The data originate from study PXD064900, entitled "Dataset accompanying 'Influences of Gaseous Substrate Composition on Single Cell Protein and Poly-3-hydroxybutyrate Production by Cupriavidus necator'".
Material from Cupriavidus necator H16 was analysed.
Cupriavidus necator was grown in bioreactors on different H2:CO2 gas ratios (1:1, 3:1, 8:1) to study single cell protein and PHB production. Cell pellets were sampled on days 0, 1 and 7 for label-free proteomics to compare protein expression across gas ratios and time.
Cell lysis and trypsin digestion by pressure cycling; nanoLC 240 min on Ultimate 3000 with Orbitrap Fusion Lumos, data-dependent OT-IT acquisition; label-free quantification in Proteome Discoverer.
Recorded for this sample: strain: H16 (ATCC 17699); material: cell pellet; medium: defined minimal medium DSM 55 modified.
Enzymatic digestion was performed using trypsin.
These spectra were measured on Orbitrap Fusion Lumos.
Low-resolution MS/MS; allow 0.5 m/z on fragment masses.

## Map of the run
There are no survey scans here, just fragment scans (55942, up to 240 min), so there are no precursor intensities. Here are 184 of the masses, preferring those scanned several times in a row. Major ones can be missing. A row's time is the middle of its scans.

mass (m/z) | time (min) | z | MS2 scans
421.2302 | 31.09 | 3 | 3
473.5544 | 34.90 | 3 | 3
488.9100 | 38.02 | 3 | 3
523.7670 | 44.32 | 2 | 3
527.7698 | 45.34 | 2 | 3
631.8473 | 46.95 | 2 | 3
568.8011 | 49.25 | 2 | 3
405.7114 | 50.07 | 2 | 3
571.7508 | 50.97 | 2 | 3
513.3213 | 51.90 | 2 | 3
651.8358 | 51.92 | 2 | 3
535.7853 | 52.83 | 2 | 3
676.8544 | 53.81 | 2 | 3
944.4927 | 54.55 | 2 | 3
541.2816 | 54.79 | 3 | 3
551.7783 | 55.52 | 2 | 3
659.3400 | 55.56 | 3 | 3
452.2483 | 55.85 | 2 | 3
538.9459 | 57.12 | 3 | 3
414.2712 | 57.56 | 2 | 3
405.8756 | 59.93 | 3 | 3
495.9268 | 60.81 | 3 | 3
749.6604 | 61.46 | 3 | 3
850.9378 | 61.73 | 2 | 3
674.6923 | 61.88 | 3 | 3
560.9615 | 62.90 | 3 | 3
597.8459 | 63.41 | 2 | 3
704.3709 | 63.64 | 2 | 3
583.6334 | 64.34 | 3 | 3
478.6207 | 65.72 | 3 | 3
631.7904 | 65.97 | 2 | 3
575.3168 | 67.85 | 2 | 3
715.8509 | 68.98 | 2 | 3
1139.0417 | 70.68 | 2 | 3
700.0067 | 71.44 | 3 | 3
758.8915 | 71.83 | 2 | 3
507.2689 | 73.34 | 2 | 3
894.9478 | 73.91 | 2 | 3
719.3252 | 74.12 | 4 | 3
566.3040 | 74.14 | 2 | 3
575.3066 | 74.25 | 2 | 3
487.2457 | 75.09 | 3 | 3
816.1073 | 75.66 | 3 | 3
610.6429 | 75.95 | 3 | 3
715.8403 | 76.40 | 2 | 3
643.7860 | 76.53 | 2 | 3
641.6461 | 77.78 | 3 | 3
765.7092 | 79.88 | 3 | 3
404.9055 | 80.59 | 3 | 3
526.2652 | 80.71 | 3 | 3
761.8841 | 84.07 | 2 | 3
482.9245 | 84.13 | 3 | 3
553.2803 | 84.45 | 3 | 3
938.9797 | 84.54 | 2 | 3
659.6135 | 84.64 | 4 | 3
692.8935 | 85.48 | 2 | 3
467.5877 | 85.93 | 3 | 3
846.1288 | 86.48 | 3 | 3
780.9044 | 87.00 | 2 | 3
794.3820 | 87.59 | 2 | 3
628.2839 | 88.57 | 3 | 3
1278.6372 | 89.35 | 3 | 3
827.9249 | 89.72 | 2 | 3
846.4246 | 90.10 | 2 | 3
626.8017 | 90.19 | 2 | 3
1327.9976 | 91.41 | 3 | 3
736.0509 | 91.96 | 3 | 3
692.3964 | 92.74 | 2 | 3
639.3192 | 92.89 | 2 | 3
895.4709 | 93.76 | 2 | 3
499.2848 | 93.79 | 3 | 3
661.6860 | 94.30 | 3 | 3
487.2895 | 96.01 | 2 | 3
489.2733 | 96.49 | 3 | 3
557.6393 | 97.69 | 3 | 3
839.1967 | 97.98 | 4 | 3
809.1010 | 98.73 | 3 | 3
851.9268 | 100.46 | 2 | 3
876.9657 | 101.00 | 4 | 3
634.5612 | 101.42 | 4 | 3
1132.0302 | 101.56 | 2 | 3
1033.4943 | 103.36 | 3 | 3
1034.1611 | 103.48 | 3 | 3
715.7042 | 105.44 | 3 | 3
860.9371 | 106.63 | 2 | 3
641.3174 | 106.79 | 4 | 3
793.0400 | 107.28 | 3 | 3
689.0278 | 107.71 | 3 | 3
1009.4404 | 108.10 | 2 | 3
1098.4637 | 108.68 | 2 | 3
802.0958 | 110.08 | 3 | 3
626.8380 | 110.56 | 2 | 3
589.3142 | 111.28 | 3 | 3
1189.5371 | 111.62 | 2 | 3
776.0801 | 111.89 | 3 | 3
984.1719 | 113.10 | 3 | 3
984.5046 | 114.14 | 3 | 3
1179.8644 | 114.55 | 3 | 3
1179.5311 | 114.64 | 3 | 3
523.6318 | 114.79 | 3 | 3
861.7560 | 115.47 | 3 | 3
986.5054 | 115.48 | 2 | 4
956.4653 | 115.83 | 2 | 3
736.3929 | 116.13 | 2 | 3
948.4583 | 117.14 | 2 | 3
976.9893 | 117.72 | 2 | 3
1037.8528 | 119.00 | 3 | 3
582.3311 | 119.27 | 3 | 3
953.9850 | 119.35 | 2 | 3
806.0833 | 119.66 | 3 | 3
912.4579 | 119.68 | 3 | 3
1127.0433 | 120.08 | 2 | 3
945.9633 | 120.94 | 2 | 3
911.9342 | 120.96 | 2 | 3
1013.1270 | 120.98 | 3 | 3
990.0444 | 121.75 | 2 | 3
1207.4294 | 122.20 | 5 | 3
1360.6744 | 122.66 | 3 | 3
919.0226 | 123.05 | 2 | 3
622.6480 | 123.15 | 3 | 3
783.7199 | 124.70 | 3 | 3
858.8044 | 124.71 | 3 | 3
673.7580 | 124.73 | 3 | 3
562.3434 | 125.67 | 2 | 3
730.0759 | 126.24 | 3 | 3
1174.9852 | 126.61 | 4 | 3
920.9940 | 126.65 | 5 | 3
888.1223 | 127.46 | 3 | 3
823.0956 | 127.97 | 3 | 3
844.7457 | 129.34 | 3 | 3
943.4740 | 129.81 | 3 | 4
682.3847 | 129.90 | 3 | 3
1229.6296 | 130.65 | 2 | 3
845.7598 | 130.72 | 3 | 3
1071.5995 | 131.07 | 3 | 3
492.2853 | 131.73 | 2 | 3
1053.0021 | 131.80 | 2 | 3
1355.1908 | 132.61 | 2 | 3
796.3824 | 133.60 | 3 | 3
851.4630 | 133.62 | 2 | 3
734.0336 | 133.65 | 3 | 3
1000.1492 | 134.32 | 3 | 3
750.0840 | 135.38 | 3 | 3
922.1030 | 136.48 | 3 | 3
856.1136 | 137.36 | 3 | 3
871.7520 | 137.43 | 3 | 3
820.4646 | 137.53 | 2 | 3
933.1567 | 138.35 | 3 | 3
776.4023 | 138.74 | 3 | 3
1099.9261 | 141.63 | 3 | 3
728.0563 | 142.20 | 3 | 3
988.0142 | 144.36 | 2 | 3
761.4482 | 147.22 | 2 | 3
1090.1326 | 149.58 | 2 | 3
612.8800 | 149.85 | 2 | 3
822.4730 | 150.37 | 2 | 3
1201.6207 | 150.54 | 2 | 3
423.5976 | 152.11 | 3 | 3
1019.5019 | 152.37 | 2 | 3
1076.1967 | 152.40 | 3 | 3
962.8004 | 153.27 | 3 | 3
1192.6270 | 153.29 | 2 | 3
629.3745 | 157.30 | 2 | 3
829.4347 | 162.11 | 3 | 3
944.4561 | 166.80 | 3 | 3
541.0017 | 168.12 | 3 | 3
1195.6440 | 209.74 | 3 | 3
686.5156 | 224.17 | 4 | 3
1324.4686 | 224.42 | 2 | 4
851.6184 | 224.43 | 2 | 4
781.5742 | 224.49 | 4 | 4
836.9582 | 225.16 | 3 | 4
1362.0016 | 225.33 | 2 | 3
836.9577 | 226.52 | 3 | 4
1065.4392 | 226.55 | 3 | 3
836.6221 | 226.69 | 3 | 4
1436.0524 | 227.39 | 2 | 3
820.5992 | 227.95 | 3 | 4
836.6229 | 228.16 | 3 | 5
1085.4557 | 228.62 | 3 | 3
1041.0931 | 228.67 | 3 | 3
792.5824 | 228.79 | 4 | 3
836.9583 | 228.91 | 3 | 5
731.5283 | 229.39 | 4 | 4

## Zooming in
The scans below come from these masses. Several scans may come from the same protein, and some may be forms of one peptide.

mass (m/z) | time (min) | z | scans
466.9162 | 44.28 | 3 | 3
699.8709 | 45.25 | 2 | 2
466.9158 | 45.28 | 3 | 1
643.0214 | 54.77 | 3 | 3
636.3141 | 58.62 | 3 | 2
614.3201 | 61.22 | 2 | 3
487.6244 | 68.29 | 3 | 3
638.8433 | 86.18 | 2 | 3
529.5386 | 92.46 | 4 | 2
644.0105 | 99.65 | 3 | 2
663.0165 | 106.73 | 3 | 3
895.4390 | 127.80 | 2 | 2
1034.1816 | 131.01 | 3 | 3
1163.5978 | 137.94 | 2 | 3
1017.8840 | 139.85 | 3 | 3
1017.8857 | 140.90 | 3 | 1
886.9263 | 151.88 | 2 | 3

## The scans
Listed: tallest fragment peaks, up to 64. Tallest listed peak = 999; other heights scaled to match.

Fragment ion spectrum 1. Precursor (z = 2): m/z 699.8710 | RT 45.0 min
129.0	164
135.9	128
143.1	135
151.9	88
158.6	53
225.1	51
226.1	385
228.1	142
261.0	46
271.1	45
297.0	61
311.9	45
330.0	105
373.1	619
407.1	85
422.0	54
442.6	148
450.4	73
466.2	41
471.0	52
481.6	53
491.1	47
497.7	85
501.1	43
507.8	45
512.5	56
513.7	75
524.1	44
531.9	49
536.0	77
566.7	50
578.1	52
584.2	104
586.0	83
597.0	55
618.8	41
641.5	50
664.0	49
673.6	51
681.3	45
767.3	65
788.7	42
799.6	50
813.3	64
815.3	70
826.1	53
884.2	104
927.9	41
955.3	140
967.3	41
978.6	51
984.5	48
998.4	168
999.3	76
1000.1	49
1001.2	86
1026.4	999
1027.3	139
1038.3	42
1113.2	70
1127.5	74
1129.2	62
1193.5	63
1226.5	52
Peaks accounted for:
m/z 373.1: y3 +PKE
m/z 815.3: y9
m/z 584.2: b5
m/z 813.3: b8 +SAA
m/z 407.1: b8++
m/z 442.6: b9++ +A
m/z 955.3: b10 +A
m/z 1026.4: b11 +A
m/z 998.4: a11
m/z 1027.3: b11 iso1
Top hit: NVRVDSAAAAAPKE, 90%
Protein: Cbb3-type cytochrome oxidase, monoheme subunit II (ccoO, Q0K9A7)

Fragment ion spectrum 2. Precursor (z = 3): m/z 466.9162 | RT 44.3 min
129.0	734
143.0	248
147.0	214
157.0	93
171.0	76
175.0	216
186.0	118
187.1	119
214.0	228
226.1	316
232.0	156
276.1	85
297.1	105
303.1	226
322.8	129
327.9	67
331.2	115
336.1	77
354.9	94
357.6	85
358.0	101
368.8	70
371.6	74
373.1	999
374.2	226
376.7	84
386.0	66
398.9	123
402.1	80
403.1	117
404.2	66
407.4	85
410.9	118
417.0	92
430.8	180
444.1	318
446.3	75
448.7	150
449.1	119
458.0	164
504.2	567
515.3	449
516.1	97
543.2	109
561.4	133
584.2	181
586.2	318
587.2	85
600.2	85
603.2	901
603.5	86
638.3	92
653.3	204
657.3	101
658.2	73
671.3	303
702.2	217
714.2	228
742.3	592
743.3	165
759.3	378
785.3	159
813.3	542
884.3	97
Same neutral mass as scan 1, in a different charge state. Shared peaks include that scan's b5, b8 and y3.
Peaks accounted for:
m/z 276.1: y2 +KE
m/z 373.1: y3 +P
m/z 187.1: y3++
m/z 444.1: y4 +A
m/z 586.2: y6 +AA
m/z 657.3: y7 +A
m/z 214.0: b2 +NV
m/z 584.2: b5 +RVD
m/z 671.3: b6 +S
m/z 336.1: b6++
m/z 742.3: b7 +A
m/z 371.6: b7++
m/z 813.3: b8 +A
m/z 884.3: b9 +A
m/z 186.0: a2 or b3++
m/z 515.3: y5 or y11++
m/z 374.2: y3 iso1
m/z 587.2: y6 iso1
m/z 743.3: b7 iso1
Top hit: NVRVDSAAAAAPKE, 99%
Protein: Cbb3-type cytochrome oxidase, monoheme subunit II (ccoO, Q0K9A7)

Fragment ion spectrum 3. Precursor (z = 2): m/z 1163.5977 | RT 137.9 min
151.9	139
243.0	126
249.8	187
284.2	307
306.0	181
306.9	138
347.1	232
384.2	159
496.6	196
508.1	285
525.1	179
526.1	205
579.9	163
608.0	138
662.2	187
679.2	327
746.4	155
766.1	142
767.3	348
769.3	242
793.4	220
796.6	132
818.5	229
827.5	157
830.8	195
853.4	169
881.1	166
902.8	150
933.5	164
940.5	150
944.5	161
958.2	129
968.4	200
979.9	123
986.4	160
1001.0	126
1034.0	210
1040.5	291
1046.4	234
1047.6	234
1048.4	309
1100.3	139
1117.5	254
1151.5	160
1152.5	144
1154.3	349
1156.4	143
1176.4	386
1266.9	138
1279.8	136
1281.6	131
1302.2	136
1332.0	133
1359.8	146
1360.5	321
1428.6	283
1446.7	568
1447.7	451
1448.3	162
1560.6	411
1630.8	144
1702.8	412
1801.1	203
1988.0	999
Peaks accounted for:
m/z 347.1: y3 +ATR
m/z 662.2: y6 +SVE
m/z 818.5: y8 +GV
m/z 933.5: y9 +D
m/z 1046.4: y10 +I
m/z 1359.8: y13 +ALE
m/z 1446.7: y14 +S
m/z 1630.8: y16 +AL
m/z 1801.1: y18 +VA
m/z 243.0: b2 +QN
m/z 526.1: b5 +PAD
m/z 767.3: b8 +VAA
m/z 1151.5: b12
m/z 1428.6: y14-H2O
m/z 508.1: b5-H2O
m/z 679.2: b7-NH3
m/z 1154.3: parent-H2O++
m/z 1152.5: b12 iso1
m/z 1447.7: y14 iso1
Top hit: QNPADVAALSALEIDGVSVEATR, 99%
Protein: Elongation factor Ts (tsf, Q0KA17)

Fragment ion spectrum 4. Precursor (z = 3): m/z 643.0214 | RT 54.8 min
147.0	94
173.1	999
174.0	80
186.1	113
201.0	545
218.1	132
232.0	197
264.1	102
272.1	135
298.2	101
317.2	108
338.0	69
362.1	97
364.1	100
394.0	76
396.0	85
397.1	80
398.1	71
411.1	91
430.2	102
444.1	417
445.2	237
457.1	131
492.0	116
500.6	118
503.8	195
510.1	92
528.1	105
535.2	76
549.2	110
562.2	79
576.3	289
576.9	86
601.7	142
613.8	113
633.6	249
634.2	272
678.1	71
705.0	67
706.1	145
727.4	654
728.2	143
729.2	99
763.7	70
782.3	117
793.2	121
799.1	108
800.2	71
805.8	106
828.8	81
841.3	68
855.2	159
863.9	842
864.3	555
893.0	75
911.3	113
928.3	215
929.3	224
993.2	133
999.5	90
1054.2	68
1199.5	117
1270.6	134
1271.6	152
Peaks accounted for:
m/z 147.0: y1 +K
m/z 218.1: y2 +A
m/z 317.2: y3 +V
m/z 430.2: y4 +I
m/z 727.4: y7 +PAE
m/z 364.1: y7++
m/z 999.5: y10 +SGK
m/z 1199.5: y12 +AE
m/z 1270.6: y13 +A
m/z 763.7: y15++ +QK
m/z 828.8: y16++ +E
m/z 863.9: y17++ +A
m/z 576.3: y17+++
m/z 201.0: b2 +SI
m/z 272.1: b3 +A
m/z 928.3: b9
m/z 805.8: b16++
m/z 782.3: b8-NH3
m/z 173.1: a2
m/z 457.1: y9++ or b14+++
Top hit: SIAEQKAAESGKPAEIVAK, 99%
Protein: Elongation factor Ts (tsf, Q0KA17)

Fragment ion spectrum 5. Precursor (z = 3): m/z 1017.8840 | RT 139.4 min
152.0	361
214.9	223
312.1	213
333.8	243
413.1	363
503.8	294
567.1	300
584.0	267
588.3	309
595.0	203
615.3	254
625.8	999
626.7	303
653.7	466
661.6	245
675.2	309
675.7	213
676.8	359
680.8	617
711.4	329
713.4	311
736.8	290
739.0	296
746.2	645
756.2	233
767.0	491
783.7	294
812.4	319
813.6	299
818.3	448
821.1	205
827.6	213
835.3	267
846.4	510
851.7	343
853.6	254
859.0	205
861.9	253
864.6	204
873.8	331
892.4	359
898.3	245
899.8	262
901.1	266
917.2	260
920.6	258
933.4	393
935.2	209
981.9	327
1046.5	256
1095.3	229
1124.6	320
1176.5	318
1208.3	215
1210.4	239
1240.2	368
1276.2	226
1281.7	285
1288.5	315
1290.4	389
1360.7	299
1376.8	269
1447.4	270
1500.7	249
Peaks accounted for:
m/z 818.3: y8
m/z 933.4: y9 +D
m/z 1046.5: y10 +I
m/z 588.3: y11++ +E
m/z 1288.5: y12 +L
m/z 851.7: y17++
m/z 901.1: y18++ +V
m/z 413.1: b4
m/z 853.6: b8
m/z 625.8: b12++
m/z 675.2: b13++ +V
m/z 746.2: b15++ +AA
m/z 846.4: b17++ +LS
m/z 835.3: b8-H2O
Top hit: VAELIAKQNPADVAALSALEIDGVSVEATR picked at isotope +1, 90%
Protein: Elongation factor Ts (tsf, Q0KA17)

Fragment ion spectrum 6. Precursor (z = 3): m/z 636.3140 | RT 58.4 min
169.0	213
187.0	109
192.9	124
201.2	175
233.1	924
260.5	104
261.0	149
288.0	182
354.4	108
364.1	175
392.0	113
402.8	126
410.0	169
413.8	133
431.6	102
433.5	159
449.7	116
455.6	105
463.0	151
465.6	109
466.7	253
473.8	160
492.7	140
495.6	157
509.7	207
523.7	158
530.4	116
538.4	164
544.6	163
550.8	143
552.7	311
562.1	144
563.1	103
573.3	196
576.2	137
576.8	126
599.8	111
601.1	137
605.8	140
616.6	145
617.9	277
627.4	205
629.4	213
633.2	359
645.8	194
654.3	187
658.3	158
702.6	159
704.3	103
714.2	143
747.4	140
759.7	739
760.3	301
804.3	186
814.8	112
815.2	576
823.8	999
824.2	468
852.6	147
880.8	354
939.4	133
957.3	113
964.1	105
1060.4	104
Peaks accounted for:
m/z 633.2: y6
m/z 704.3: y7 +A
m/z 466.7: y9++ +EV
m/z 523.7: y10++ +L
m/z 759.7: y14++
m/z 823.8: y15++ +Q
m/z 880.8: y16++ +I
m/z 261.0: b2 +M(+15.99)I
m/z 552.7: b9++
m/z 233.1: a2
Top hit: M(+15.99)IQTESRLEVADNTGAR, 60%
Protein: Large ribosomal subunit protein uL14 (rplN, Q0K629), if the peptide is right

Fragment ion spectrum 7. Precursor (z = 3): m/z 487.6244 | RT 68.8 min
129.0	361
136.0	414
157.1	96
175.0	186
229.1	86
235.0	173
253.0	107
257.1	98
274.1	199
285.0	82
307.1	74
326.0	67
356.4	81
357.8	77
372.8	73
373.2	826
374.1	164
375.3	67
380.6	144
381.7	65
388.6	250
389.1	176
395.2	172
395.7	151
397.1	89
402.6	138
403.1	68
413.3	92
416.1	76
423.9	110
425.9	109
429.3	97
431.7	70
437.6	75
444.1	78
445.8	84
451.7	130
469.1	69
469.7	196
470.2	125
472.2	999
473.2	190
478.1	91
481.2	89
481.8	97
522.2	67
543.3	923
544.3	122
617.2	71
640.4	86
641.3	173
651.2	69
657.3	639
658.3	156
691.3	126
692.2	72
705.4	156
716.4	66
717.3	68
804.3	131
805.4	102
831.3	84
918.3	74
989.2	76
Peaks accounted for:
m/z 175.0: y1 +R
m/z 274.1: y2 +V
m/z 373.2: y3 +V
m/z 472.2: y4 +V
m/z 543.3: y5 +A
m/z 657.3: y6 +N
m/z 617.2: y11++
m/z 413.3: b4
m/z 641.3: b6 +DI
m/z 804.3: b7 +Y
m/z 402.6: b7++
m/z 918.3: b8 +N
m/z 157.1: y1-H2O
m/z 257.1: y2-NH3
m/z 395.2: b4-H2O
m/z 481.8: parent-H2O+++
m/z 136.0: imm Y
m/z 374.1: y3 iso1
m/z 473.2: y4 iso1
m/z 544.3: y5 iso1
m/z 658.3: y6 iso1
Top hit: VKKGDIYNAVVVR, 99%
Protein: Large ribosomal subunit protein uL14 (rplN, Q0K629)

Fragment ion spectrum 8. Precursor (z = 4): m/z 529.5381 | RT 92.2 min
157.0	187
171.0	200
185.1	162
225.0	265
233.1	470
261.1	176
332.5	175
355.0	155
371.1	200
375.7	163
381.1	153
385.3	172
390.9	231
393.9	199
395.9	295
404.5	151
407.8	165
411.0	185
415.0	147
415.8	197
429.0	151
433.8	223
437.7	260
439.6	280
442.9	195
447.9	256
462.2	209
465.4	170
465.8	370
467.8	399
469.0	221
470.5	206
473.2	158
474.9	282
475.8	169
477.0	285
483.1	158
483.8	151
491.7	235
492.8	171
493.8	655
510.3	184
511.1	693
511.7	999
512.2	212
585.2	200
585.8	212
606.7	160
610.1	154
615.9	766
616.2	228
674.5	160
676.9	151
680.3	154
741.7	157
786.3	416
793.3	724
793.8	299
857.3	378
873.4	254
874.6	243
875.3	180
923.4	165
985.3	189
Peaks accounted for:
m/z 786.3: y7
m/z 393.9: y7++
m/z 857.3: y8 +A
m/z 493.8: y9++ +K
m/z 793.3: y15++
m/z 875.3: y16++ +Y
m/z 923.4: y17++ +P
m/z 171.0: b2 +LG
m/z 985.3: b19++
Top hit: LGVPYTDAEIAKAPDELKGK, 98%
Protein: Cbb3-type cytochrome oxidase, monoheme subunit II (ccoO, Q0K9A7)

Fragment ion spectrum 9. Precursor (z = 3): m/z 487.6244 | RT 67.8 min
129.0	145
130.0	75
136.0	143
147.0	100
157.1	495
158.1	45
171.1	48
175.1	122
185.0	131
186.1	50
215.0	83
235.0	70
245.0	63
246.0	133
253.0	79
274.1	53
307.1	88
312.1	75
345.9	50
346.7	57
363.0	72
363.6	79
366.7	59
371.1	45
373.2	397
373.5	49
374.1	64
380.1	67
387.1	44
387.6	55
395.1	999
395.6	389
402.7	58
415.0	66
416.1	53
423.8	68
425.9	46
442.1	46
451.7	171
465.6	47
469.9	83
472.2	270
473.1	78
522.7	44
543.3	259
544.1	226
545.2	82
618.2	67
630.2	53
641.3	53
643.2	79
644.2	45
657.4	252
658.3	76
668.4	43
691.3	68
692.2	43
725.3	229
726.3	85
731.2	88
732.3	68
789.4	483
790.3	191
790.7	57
Same precursor as scan 7. The peaks in common include scan 7's b6, y1, y2, y3, y4, y5 and y6.
Peaks accounted for:
m/z 175.1: y1 +R
m/z 274.1: y2 +V
m/z 373.2: y3 +V
m/z 472.2: y4 +V
m/z 543.3: y5 +A
m/z 657.4: y6 +N
m/z 641.3: b6
m/z 307.1: b8+++ +YN
m/z 157.1: y1-H2O
m/z 395.1: b4-H2O
m/z 136.0: imm Y
m/z 473.1: y4 iso1
m/z 658.3: y6 iso1
Top hit: VKKGDIYNAVVVR, 99%
Protein: Large ribosomal subunit protein uL14 (rplN, Q0K629)

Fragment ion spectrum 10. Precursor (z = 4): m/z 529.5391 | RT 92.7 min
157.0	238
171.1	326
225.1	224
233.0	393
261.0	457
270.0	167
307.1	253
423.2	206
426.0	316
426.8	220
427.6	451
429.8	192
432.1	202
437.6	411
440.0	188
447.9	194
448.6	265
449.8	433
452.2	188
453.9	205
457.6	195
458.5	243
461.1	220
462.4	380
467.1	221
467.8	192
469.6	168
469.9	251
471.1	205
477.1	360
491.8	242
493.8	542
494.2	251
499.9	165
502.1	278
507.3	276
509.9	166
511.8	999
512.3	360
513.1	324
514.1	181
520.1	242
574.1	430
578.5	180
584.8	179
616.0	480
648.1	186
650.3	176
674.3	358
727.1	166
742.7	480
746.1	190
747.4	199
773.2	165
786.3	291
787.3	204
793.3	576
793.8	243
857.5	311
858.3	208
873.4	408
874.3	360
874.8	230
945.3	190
Same precursor as scan 8. Recurring here: that scan's b2, y7, y8 and y15++.
Peaks accounted for:
m/z 574.1: y5
m/z 786.3: y7 +PD
m/z 857.5: y8 +A
m/z 650.3: y12++
m/z 742.7: y14++ +DA
m/z 793.3: y15++ +T
m/z 874.8: y16++ +Y
m/z 616.0: y17+++ +P
m/z 171.1: b2 +LG
m/z 270.0: b3 +V
m/z 746.1: b7
Top hit: LGVPYTDAEIAKAPDELKGK, 99%
Protein: Cbb3-type cytochrome oxidase, monoheme subunit II (ccoO, Q0K9A7)

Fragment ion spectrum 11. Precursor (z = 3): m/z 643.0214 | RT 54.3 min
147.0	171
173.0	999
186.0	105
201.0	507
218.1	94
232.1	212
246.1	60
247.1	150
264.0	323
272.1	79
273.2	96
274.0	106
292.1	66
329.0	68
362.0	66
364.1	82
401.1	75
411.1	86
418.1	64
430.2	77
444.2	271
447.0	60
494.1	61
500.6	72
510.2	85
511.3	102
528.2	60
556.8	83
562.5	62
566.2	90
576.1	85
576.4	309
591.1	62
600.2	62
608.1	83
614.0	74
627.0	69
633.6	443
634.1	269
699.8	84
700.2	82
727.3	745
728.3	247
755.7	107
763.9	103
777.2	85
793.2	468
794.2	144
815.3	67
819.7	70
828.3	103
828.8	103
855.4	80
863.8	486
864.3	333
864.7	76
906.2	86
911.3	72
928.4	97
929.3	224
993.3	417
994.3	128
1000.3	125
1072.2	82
Same precursor as scan 4. Shared peaks include scan 4's y2, y4, y7, y7++, y15++, y16++, y17++ and y17+++.
Peaks accounted for:
m/z 147.0: y1 +K
m/z 218.1: y2 +A
m/z 430.2: y4 +IV
m/z 727.3: y7 +PAE
m/z 364.1: y7++
m/z 600.2: y12++
m/z 699.8: y14++ +KA
m/z 763.9: y15++ +Q
m/z 828.3: y16++ +E
m/z 863.8: y17++ +A
m/z 576.4: y17+++
m/z 614.0: y18+++ +I
m/z 201.0: b2 +SI
m/z 272.1: b3 +A
m/z 401.1: b4 +E
m/z 329.0: b6++ +QK
m/z 928.4: b9 +AAE
m/z 1072.2: b11 +SG
m/z 627.0: y13-H2O++
m/z 511.3: b5-H2O
m/z 173.0: a2
m/z 855.4: y8 or b17++
Top hit: SIAEQKAAESGKPAEIVAK, 99%
Protein: Elongation factor Ts (tsf, Q0KA17)

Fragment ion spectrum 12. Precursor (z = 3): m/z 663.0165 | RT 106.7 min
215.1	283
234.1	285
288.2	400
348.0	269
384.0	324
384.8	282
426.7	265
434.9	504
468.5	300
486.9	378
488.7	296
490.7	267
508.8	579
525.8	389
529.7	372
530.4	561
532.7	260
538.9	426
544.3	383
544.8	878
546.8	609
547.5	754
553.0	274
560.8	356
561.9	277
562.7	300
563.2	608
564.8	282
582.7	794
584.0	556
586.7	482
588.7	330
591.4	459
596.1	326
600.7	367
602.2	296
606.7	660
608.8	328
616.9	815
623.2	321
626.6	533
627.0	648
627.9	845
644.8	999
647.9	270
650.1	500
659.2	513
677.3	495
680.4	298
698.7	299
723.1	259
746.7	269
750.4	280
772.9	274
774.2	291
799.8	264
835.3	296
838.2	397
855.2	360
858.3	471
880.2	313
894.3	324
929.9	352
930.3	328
Peaks accounted for:
m/z 288.2: y2 +LR
m/z 530.4: y4 +EL
m/z 659.2: y5 +E
m/z 858.3: y7 +KA
m/z 723.1: y13++
m/z 838.2: y15++ +TE
m/z 894.3: y16++ +L
m/z 929.9: y17++ +A
Top hit: KALTEADGDLDKAEELLR, 90%
Protein: Elongation factor Ts (tsf, Q0KA17)

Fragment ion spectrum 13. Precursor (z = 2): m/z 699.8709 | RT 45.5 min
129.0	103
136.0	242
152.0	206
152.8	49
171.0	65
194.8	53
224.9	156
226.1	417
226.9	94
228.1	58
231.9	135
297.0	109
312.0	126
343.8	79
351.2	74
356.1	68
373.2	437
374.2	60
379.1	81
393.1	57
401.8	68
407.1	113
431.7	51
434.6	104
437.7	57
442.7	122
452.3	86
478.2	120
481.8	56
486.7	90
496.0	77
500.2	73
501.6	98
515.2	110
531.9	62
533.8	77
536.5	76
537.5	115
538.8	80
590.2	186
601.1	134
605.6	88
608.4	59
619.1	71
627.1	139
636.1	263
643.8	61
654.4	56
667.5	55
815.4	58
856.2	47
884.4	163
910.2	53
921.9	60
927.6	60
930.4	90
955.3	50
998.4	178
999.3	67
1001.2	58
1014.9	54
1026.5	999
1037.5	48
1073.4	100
Same precursor as scan 1. Recurring here: that scan's b9++, b10, b11, y3 and y9.
Peaks accounted for:
m/z 373.2: y3 +PKE
m/z 515.2: y5 +AA
m/z 815.4: y9
m/z 930.4: y10 +D
m/z 884.4: b9
m/z 442.7: b9++
m/z 955.3: b10 +A
m/z 478.2: b10++
m/z 1026.5: b11 +A
m/z 452.3: b4-NH3
m/z 654.4: b6-NH3
m/z 374.2: y3 iso1
Top hit: NVRVDSAAAAAPKE, 90%
Protein: Cbb3-type cytochrome oxidase, monoheme subunit II (ccoO, Q0K9A7)

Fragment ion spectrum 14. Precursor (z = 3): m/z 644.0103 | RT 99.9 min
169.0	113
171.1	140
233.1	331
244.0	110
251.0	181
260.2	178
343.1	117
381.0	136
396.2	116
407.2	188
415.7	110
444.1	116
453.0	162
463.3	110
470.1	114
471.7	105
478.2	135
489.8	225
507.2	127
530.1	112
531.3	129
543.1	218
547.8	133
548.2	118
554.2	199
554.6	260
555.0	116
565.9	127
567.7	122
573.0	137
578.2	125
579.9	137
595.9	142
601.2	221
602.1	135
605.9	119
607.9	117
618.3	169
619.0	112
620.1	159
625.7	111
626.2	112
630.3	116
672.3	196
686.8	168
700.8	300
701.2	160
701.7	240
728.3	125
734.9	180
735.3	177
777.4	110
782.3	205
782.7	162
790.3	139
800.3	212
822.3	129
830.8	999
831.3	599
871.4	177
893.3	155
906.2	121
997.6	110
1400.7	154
Compared with scan 8, the neutral mass is about 185.11 Da lighter. Recurring here: that scan's b2. Moved by the same mass, divided by the ion's charge: scan 8's y7 to 601.2 (y5 here), y8 to 672.3 (y6 here), y15++ to 700.8 (y13++ here), y17++ to 830.8 (y15++ here).
Peaks accounted for:
m/z 260.2: y2 +LK
m/z 601.2: y5 +PDE
m/z 672.3: y6 +A
m/z 800.3: y7 +K
m/z 871.4: y8 +A
m/z 1400.7: y13
m/z 700.8: y13++
m/z 830.8: y15++ +PY
m/z 171.1: b2 +LG
m/z 565.9: b11++
m/z 728.3: b7-H2O
m/z 530.1: b5 or b10++
m/z 782.3: y14++ or y7-H2O
Top hit: LGVPYTDAEIAKAPDELK, 99%
Protein: Cbb3-type cytochrome oxidase, monoheme subunit II (ccoO, Q0K9A7)

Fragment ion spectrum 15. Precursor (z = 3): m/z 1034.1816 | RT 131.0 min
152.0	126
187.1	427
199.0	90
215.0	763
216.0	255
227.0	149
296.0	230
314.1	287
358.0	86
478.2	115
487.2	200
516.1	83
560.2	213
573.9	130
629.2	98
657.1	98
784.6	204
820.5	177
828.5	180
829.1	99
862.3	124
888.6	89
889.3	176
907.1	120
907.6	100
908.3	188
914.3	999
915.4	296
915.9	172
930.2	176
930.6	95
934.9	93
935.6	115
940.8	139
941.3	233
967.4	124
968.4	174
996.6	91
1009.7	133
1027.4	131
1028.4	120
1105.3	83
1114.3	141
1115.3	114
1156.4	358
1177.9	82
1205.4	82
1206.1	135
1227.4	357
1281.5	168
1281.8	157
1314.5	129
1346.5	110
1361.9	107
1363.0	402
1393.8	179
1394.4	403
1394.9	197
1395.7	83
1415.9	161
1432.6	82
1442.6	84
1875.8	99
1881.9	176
Peaks accounted for:
m/z 487.2: y4
m/z 914.3: y8
m/z 1027.4: y9 +L
m/z 1156.4: y10 +E
m/z 1227.4: y11 +A
m/z 941.3: y16++
m/z 1114.3: y19++ +PSY
m/z 1281.5: y22++ +SVM(+15.99)
m/z 1394.4: y24++ +PE
m/z 215.0: b2 +DV
m/z 314.1: b3 +V
m/z 296.0: b3-H2O
m/z 187.1: a2
m/z 915.4: y8 iso1
Top hit: DVVPESVM(+15.99)PSYPWLEKAELPTNDIQAR, 90%
Protein: Cbb3-type cytochrome oxidase, monoheme subunit II (ccoO, Q0K9A7)

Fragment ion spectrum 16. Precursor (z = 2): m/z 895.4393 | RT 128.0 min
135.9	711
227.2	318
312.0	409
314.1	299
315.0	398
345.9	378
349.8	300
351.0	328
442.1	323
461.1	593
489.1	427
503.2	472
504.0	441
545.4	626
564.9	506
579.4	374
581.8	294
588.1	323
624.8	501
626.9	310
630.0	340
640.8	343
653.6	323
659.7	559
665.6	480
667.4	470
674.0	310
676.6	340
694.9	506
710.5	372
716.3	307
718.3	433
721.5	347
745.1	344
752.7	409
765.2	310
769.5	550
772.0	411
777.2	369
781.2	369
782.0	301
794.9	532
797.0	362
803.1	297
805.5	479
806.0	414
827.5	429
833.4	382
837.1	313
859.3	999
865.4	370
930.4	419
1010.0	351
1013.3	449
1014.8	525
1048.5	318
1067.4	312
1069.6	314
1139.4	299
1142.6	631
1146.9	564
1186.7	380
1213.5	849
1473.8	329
Peaks accounted for:
m/z 545.4: y6
m/z 1013.3: y11
m/z 1142.6: y12 +E
m/z 1213.5: y13 +A
m/z 716.3: y15++ +FA
m/z 777.2: b7
m/z 314.1: y3-H2O
m/z 859.3: b8-NH3
Top hit: QDDFAAEVAAQVAAAQKG, 90%
Protein: Elongation factor Ts (tsf, Q0KA17)

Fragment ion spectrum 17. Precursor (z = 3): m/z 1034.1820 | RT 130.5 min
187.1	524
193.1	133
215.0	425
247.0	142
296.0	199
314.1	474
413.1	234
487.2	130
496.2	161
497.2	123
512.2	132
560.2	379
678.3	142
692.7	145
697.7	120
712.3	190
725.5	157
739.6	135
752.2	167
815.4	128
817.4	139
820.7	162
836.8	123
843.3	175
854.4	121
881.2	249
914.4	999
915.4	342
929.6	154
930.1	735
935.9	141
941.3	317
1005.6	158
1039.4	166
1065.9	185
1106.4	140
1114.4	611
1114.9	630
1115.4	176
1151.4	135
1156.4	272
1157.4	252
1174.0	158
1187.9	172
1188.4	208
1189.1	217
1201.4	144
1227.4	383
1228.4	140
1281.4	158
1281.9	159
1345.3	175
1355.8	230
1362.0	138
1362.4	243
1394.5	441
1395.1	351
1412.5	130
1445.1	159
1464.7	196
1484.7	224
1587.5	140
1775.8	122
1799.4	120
Same precursor as scan 15. The peaks in common include that scan's b3, y4, y8, y10, y11, y16++, y22++ and y24++.
Peaks accounted for:
m/z 487.2: y4
m/z 817.4: y7 +TND
m/z 914.4: y8 +P
m/z 1156.4: y10 +EL
m/z 1227.4: y11 +A
m/z 678.3: y12++ +K
m/z 1484.7: y13 +E
m/z 941.3: y16++ +PWL
m/z 1065.9: y18++ +SY
m/z 1114.9: y19++ +P
m/z 1188.4: y20++ +M(+15.99)
m/z 1281.4: y22++ +SV
m/z 854.4: y22+++
m/z 1394.5: y24++ +PE
m/z 930.1: y24+++
m/z 215.0: b2 +DV
m/z 314.1: b3 +V
m/z 752.2: b13++
m/z 296.0: b3-H2O
m/z 1039.4: b10-H2O
m/z 187.1: a2
m/z 512.2: a5
m/z 1355.8: y12 or b24-NH3++
m/z 915.4: y8 iso1
m/z 1228.4: y11 iso1
Top hit: DVVPESVM(+15.99)PSYPWLEKAELPTNDIQAR, 99%
Protein: Cbb3-type cytochrome oxidase, monoheme subunit II (ccoO, Q0K9A7)

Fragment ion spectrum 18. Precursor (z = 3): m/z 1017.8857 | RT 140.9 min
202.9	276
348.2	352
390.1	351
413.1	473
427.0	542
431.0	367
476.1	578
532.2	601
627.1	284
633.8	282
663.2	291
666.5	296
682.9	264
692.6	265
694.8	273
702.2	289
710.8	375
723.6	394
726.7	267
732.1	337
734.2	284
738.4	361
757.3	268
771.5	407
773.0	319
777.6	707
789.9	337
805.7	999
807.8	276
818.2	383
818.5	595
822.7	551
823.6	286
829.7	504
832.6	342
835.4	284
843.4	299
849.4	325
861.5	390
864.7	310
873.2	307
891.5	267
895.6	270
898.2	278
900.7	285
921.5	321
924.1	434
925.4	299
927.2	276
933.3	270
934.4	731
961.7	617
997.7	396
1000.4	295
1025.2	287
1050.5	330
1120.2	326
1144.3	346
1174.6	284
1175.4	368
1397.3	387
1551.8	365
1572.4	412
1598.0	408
Peaks accounted for:
m/z 476.1: y4
m/z 818.5: y8
m/z 933.3: y9 +D
m/z 1175.4: y11 +EI
m/z 900.7: y18++
m/z 413.1: b4
m/z 710.8: b14++
m/z 835.4: b8-H2O
m/z 666.5: b13-H2O++
Top hit: VAELIAKQNPADVAALSALEIDGVSVEATR picked at isotope +1, 75%
Protein: Elongation factor Ts (tsf, Q0KA17), if the peptide is right

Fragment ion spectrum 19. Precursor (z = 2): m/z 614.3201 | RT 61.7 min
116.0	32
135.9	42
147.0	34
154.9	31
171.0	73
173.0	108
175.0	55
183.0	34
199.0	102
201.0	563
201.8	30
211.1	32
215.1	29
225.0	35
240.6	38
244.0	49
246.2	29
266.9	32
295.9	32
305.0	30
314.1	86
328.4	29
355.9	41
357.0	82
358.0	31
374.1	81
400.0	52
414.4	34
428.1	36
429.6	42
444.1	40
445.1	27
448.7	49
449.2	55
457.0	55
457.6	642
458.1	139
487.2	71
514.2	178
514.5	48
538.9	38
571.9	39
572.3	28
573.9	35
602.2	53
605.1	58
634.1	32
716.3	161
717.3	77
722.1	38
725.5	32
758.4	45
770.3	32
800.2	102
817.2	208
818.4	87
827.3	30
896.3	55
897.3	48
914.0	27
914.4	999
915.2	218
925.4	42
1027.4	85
Against scan 15, this peptide measures about 1872.90 Da lighter. The peaks in common include that scan's y4, y8 and y9. Shifted by that mass, divided by the ion's charge: scan 15's y24++ to 457.6 (y8++ here).
Peaks accounted for:
m/z 175.0: y1 +R
m/z 246.2: y2 +A
m/z 374.1: y3 +Q
m/z 487.2: y4 +I
m/z 602.2: y5 +D
m/z 716.3: y6 +N
m/z 817.2: y7 +T
m/z 914.4: y8 +P
m/z 457.6: y8++
m/z 1027.4: y9 +L
m/z 514.2: y9++
m/z 201.0: b2 +AE
m/z 314.1: b3 +L
m/z 357.0: y3-NH3
m/z 800.2: y7-NH3
m/z 896.3: y8-H2O
m/z 183.0: b2-H2O
m/z 173.0: a2
m/z 717.3: y6 iso1
m/z 818.4: y7 iso1
m/z 915.2: y8 iso1
Top hit: AELPTNDIQAR, 99%
Protein: Cbb3-type cytochrome oxidase, monoheme subunit II (ccoO, Q0K9A7)

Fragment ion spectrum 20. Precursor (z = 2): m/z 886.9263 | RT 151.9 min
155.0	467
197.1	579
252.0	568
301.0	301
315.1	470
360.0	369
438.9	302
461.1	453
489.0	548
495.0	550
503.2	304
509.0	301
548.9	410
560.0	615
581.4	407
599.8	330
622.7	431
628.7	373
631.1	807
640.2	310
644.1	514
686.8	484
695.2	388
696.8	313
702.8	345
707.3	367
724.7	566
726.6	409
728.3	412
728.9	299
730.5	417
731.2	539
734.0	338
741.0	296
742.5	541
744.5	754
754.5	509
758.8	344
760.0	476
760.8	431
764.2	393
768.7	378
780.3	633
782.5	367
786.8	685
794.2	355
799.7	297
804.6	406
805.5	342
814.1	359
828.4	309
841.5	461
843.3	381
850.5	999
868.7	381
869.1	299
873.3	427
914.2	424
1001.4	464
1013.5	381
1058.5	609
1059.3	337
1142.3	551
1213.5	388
Relative to scan 16, the neutral mass is about 17.03 Da lighter. Shared peaks include scan 16's y11, y12 and y13. Shifted by that mass: that scan's b7 to 760.0.
Peaks accounted for:
m/z 644.1: y7
m/z 843.3: y9 +AQ
m/z 914.2: y10 +A
m/z 1013.5: y11 +V
m/z 1142.3: y12 +E
m/z 1213.5: y13 +A
m/z 489.0: b4
m/z 560.0: b5 +A
m/z 631.1: b6 +A
m/z 760.0: b7 +E
m/z 1001.4: b10 +VAA
Top hit: (-17.03)-QDDFAAEVAAQVAAAQKG, 90%
Protein: Elongation factor Ts (tsf, Q0KA17)

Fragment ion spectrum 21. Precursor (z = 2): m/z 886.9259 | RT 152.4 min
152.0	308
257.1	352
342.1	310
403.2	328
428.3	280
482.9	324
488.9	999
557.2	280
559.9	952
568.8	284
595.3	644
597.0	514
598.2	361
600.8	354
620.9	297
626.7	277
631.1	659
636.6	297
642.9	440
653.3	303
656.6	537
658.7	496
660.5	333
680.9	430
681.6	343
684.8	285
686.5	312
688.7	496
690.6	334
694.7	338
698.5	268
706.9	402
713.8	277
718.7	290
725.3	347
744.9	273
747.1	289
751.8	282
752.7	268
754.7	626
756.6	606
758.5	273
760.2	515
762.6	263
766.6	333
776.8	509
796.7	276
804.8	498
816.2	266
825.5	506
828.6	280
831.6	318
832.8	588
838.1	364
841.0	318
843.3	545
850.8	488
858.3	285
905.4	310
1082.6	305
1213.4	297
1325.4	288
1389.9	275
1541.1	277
The same precursor as scan 20. The peaks in common include scan 20's b4, b6, b7, y9 and y13.
Peaks accounted for:
m/z 403.2: y4
m/z 843.3: y9
m/z 1213.4: y13
m/z 642.9: y14++ +A
m/z 831.6: y17++ +DDF
m/z 342.1: b3 +(-17.03)-QDD
m/z 488.9: b4 +F
m/z 631.1: b6 +AA
m/z 760.2: b7 +E
Top hit: (-17.03)-QDDFAAEVAAQVAAAQKG, 90%
Protein: Elongation factor Ts (tsf, Q0KA17)

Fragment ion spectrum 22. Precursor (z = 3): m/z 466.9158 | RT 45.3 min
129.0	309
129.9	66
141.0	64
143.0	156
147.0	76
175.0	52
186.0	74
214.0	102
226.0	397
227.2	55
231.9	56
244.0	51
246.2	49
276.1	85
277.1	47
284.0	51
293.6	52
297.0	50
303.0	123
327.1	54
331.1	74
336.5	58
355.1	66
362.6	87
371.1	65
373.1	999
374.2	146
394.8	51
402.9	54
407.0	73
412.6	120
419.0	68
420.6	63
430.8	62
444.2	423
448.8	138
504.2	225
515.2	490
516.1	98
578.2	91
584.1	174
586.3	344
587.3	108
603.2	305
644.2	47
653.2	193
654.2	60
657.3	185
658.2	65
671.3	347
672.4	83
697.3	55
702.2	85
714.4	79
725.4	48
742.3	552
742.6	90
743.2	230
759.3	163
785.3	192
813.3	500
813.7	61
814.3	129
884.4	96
The same precursor as scan 2. The peaks in common include scan 2's b7, b8, b9, y2, y3, y4, y6 and y7.
Peaks accounted for:
m/z 276.1: y2 +KE
m/z 373.1: y3 +P
m/z 444.2: y4 +A
m/z 515.2: y5 +A
m/z 586.3: y6 +A
m/z 293.6: y6++
m/z 657.3: y7 +A
m/z 214.0: b2 +NV
m/z 584.1: b5 +RVD
m/z 671.3: b6 +S
m/z 742.3: b7 +A
m/z 813.3: b8 +A
m/z 884.4: b9 +A
m/z 355.1: y3-H2O
m/z 653.2: b6-H2O
m/z 362.6: b7-H2O++
m/z 374.2: y3 iso1
m/z 516.1: y5 iso1
m/z 587.3: y6 iso1
m/z 658.2: y7 iso1
m/z 672.4: b6 iso1
Top hit: NVRVDSAAAAAPKE, 99%
Protein: Cbb3-type cytochrome oxidase, monoheme subunit II (ccoO, Q0K9A7)

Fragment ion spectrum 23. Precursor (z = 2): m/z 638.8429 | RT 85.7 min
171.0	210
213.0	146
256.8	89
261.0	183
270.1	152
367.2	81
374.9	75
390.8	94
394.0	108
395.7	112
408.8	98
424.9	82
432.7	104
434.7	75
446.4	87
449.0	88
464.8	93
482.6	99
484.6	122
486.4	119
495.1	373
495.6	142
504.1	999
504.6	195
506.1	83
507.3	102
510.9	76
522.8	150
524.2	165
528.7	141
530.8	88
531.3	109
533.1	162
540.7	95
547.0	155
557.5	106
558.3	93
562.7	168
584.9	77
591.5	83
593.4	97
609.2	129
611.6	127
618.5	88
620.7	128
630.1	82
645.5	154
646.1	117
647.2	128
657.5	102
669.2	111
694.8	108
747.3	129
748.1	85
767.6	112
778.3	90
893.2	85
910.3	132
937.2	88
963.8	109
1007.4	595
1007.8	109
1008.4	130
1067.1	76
Against scan 14, this peptide measures about 653.34 Da lighter. The peaks in common include scan 14's b2. Moved by the same mass, divided by the ion's charge: that scan's y13 to 747.3 (y7 here), y15++ to 504.1 (y9++ here).
Peaks accounted for:
m/z 531.3: y5
m/z 747.3: y7 +TD
m/z 910.3: y8 +Y
m/z 1007.4: y9 +P
m/z 504.1: y9++
m/z 171.0: b2 +LG
m/z 270.1: b3 +V
m/z 367.2: b4 +P
m/z 495.1: y9-H2O++
m/z 630.1: parent-H2O++
Top hit: LGVPYTDAEIAK, 99%
Protein: Cbb3-type cytochrome oxidase, monoheme subunit II (ccoO, Q0K9A7)

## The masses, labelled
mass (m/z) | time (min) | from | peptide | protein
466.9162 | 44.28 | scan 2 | NVRVDSAAAAAPKE | ccoO
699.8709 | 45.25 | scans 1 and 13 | NVRVDSAAAAAPKE | ccoO
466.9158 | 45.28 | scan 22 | NVRVDSAAAAAPKE | ccoO
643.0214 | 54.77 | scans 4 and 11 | SIAEQKAAESGKPAEIVAK | tsf
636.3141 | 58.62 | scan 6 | M(+15.99)IQTESRLEVADNTGAR (uncertain) | rplN, if the peptide is right
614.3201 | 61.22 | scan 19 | AELPTNDIQAR | ccoO
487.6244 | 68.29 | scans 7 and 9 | VKKGDIYNAVVVR | rplN
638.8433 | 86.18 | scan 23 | LGVPYTDAEIAK | ccoO
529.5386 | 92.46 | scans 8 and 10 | LGVPYTDAEIAKAPDELKGK | ccoO
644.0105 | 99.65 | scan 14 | LGVPYTDAEIAKAPDELK | ccoO
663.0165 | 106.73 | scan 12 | KALTEADGDLDKAEELLR | tsf
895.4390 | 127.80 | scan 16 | QDDFAAEVAAQVAAAQKG | tsf
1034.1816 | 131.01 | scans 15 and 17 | DVVPESVM(+15.99)PSYPWLEKAELPTNDIQAR | ccoO
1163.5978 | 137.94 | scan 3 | QNPADVAALSALEIDGVSVEATR | tsf
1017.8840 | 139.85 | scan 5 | VAELIAKQNPADVAALSALEIDGVSVEATR picked at isotope +1 | tsf
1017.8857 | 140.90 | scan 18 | VAELIAKQNPADVAALSALEIDGVSVEATR picked at isotope +1 (uncertain) | tsf, if the peptide is right
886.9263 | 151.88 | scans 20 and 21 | (-17.03)-QDDFAAEVAAQVAAAQKG | tsf

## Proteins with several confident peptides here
- Scans 1, 2, 8, 10, 13, 14, 15, 17, 19, 22 and 23: 6 peptides of Cbb3-type cytochrome oxidase, monoheme subunit II (ccoO, Q0K9A7). These scans cover residues 136-162, 169-188 and 207-220 of its 220 residues.
- Scans 3, 4, 5, 11, 12, 16, 20 and 21: 5 peptides of Elongation factor Ts (tsf, Q0KA17). These scans cover residues 25-42, 96-125, 202-220 and 275-292 of its 292 residues. Scan 18 may belong here too.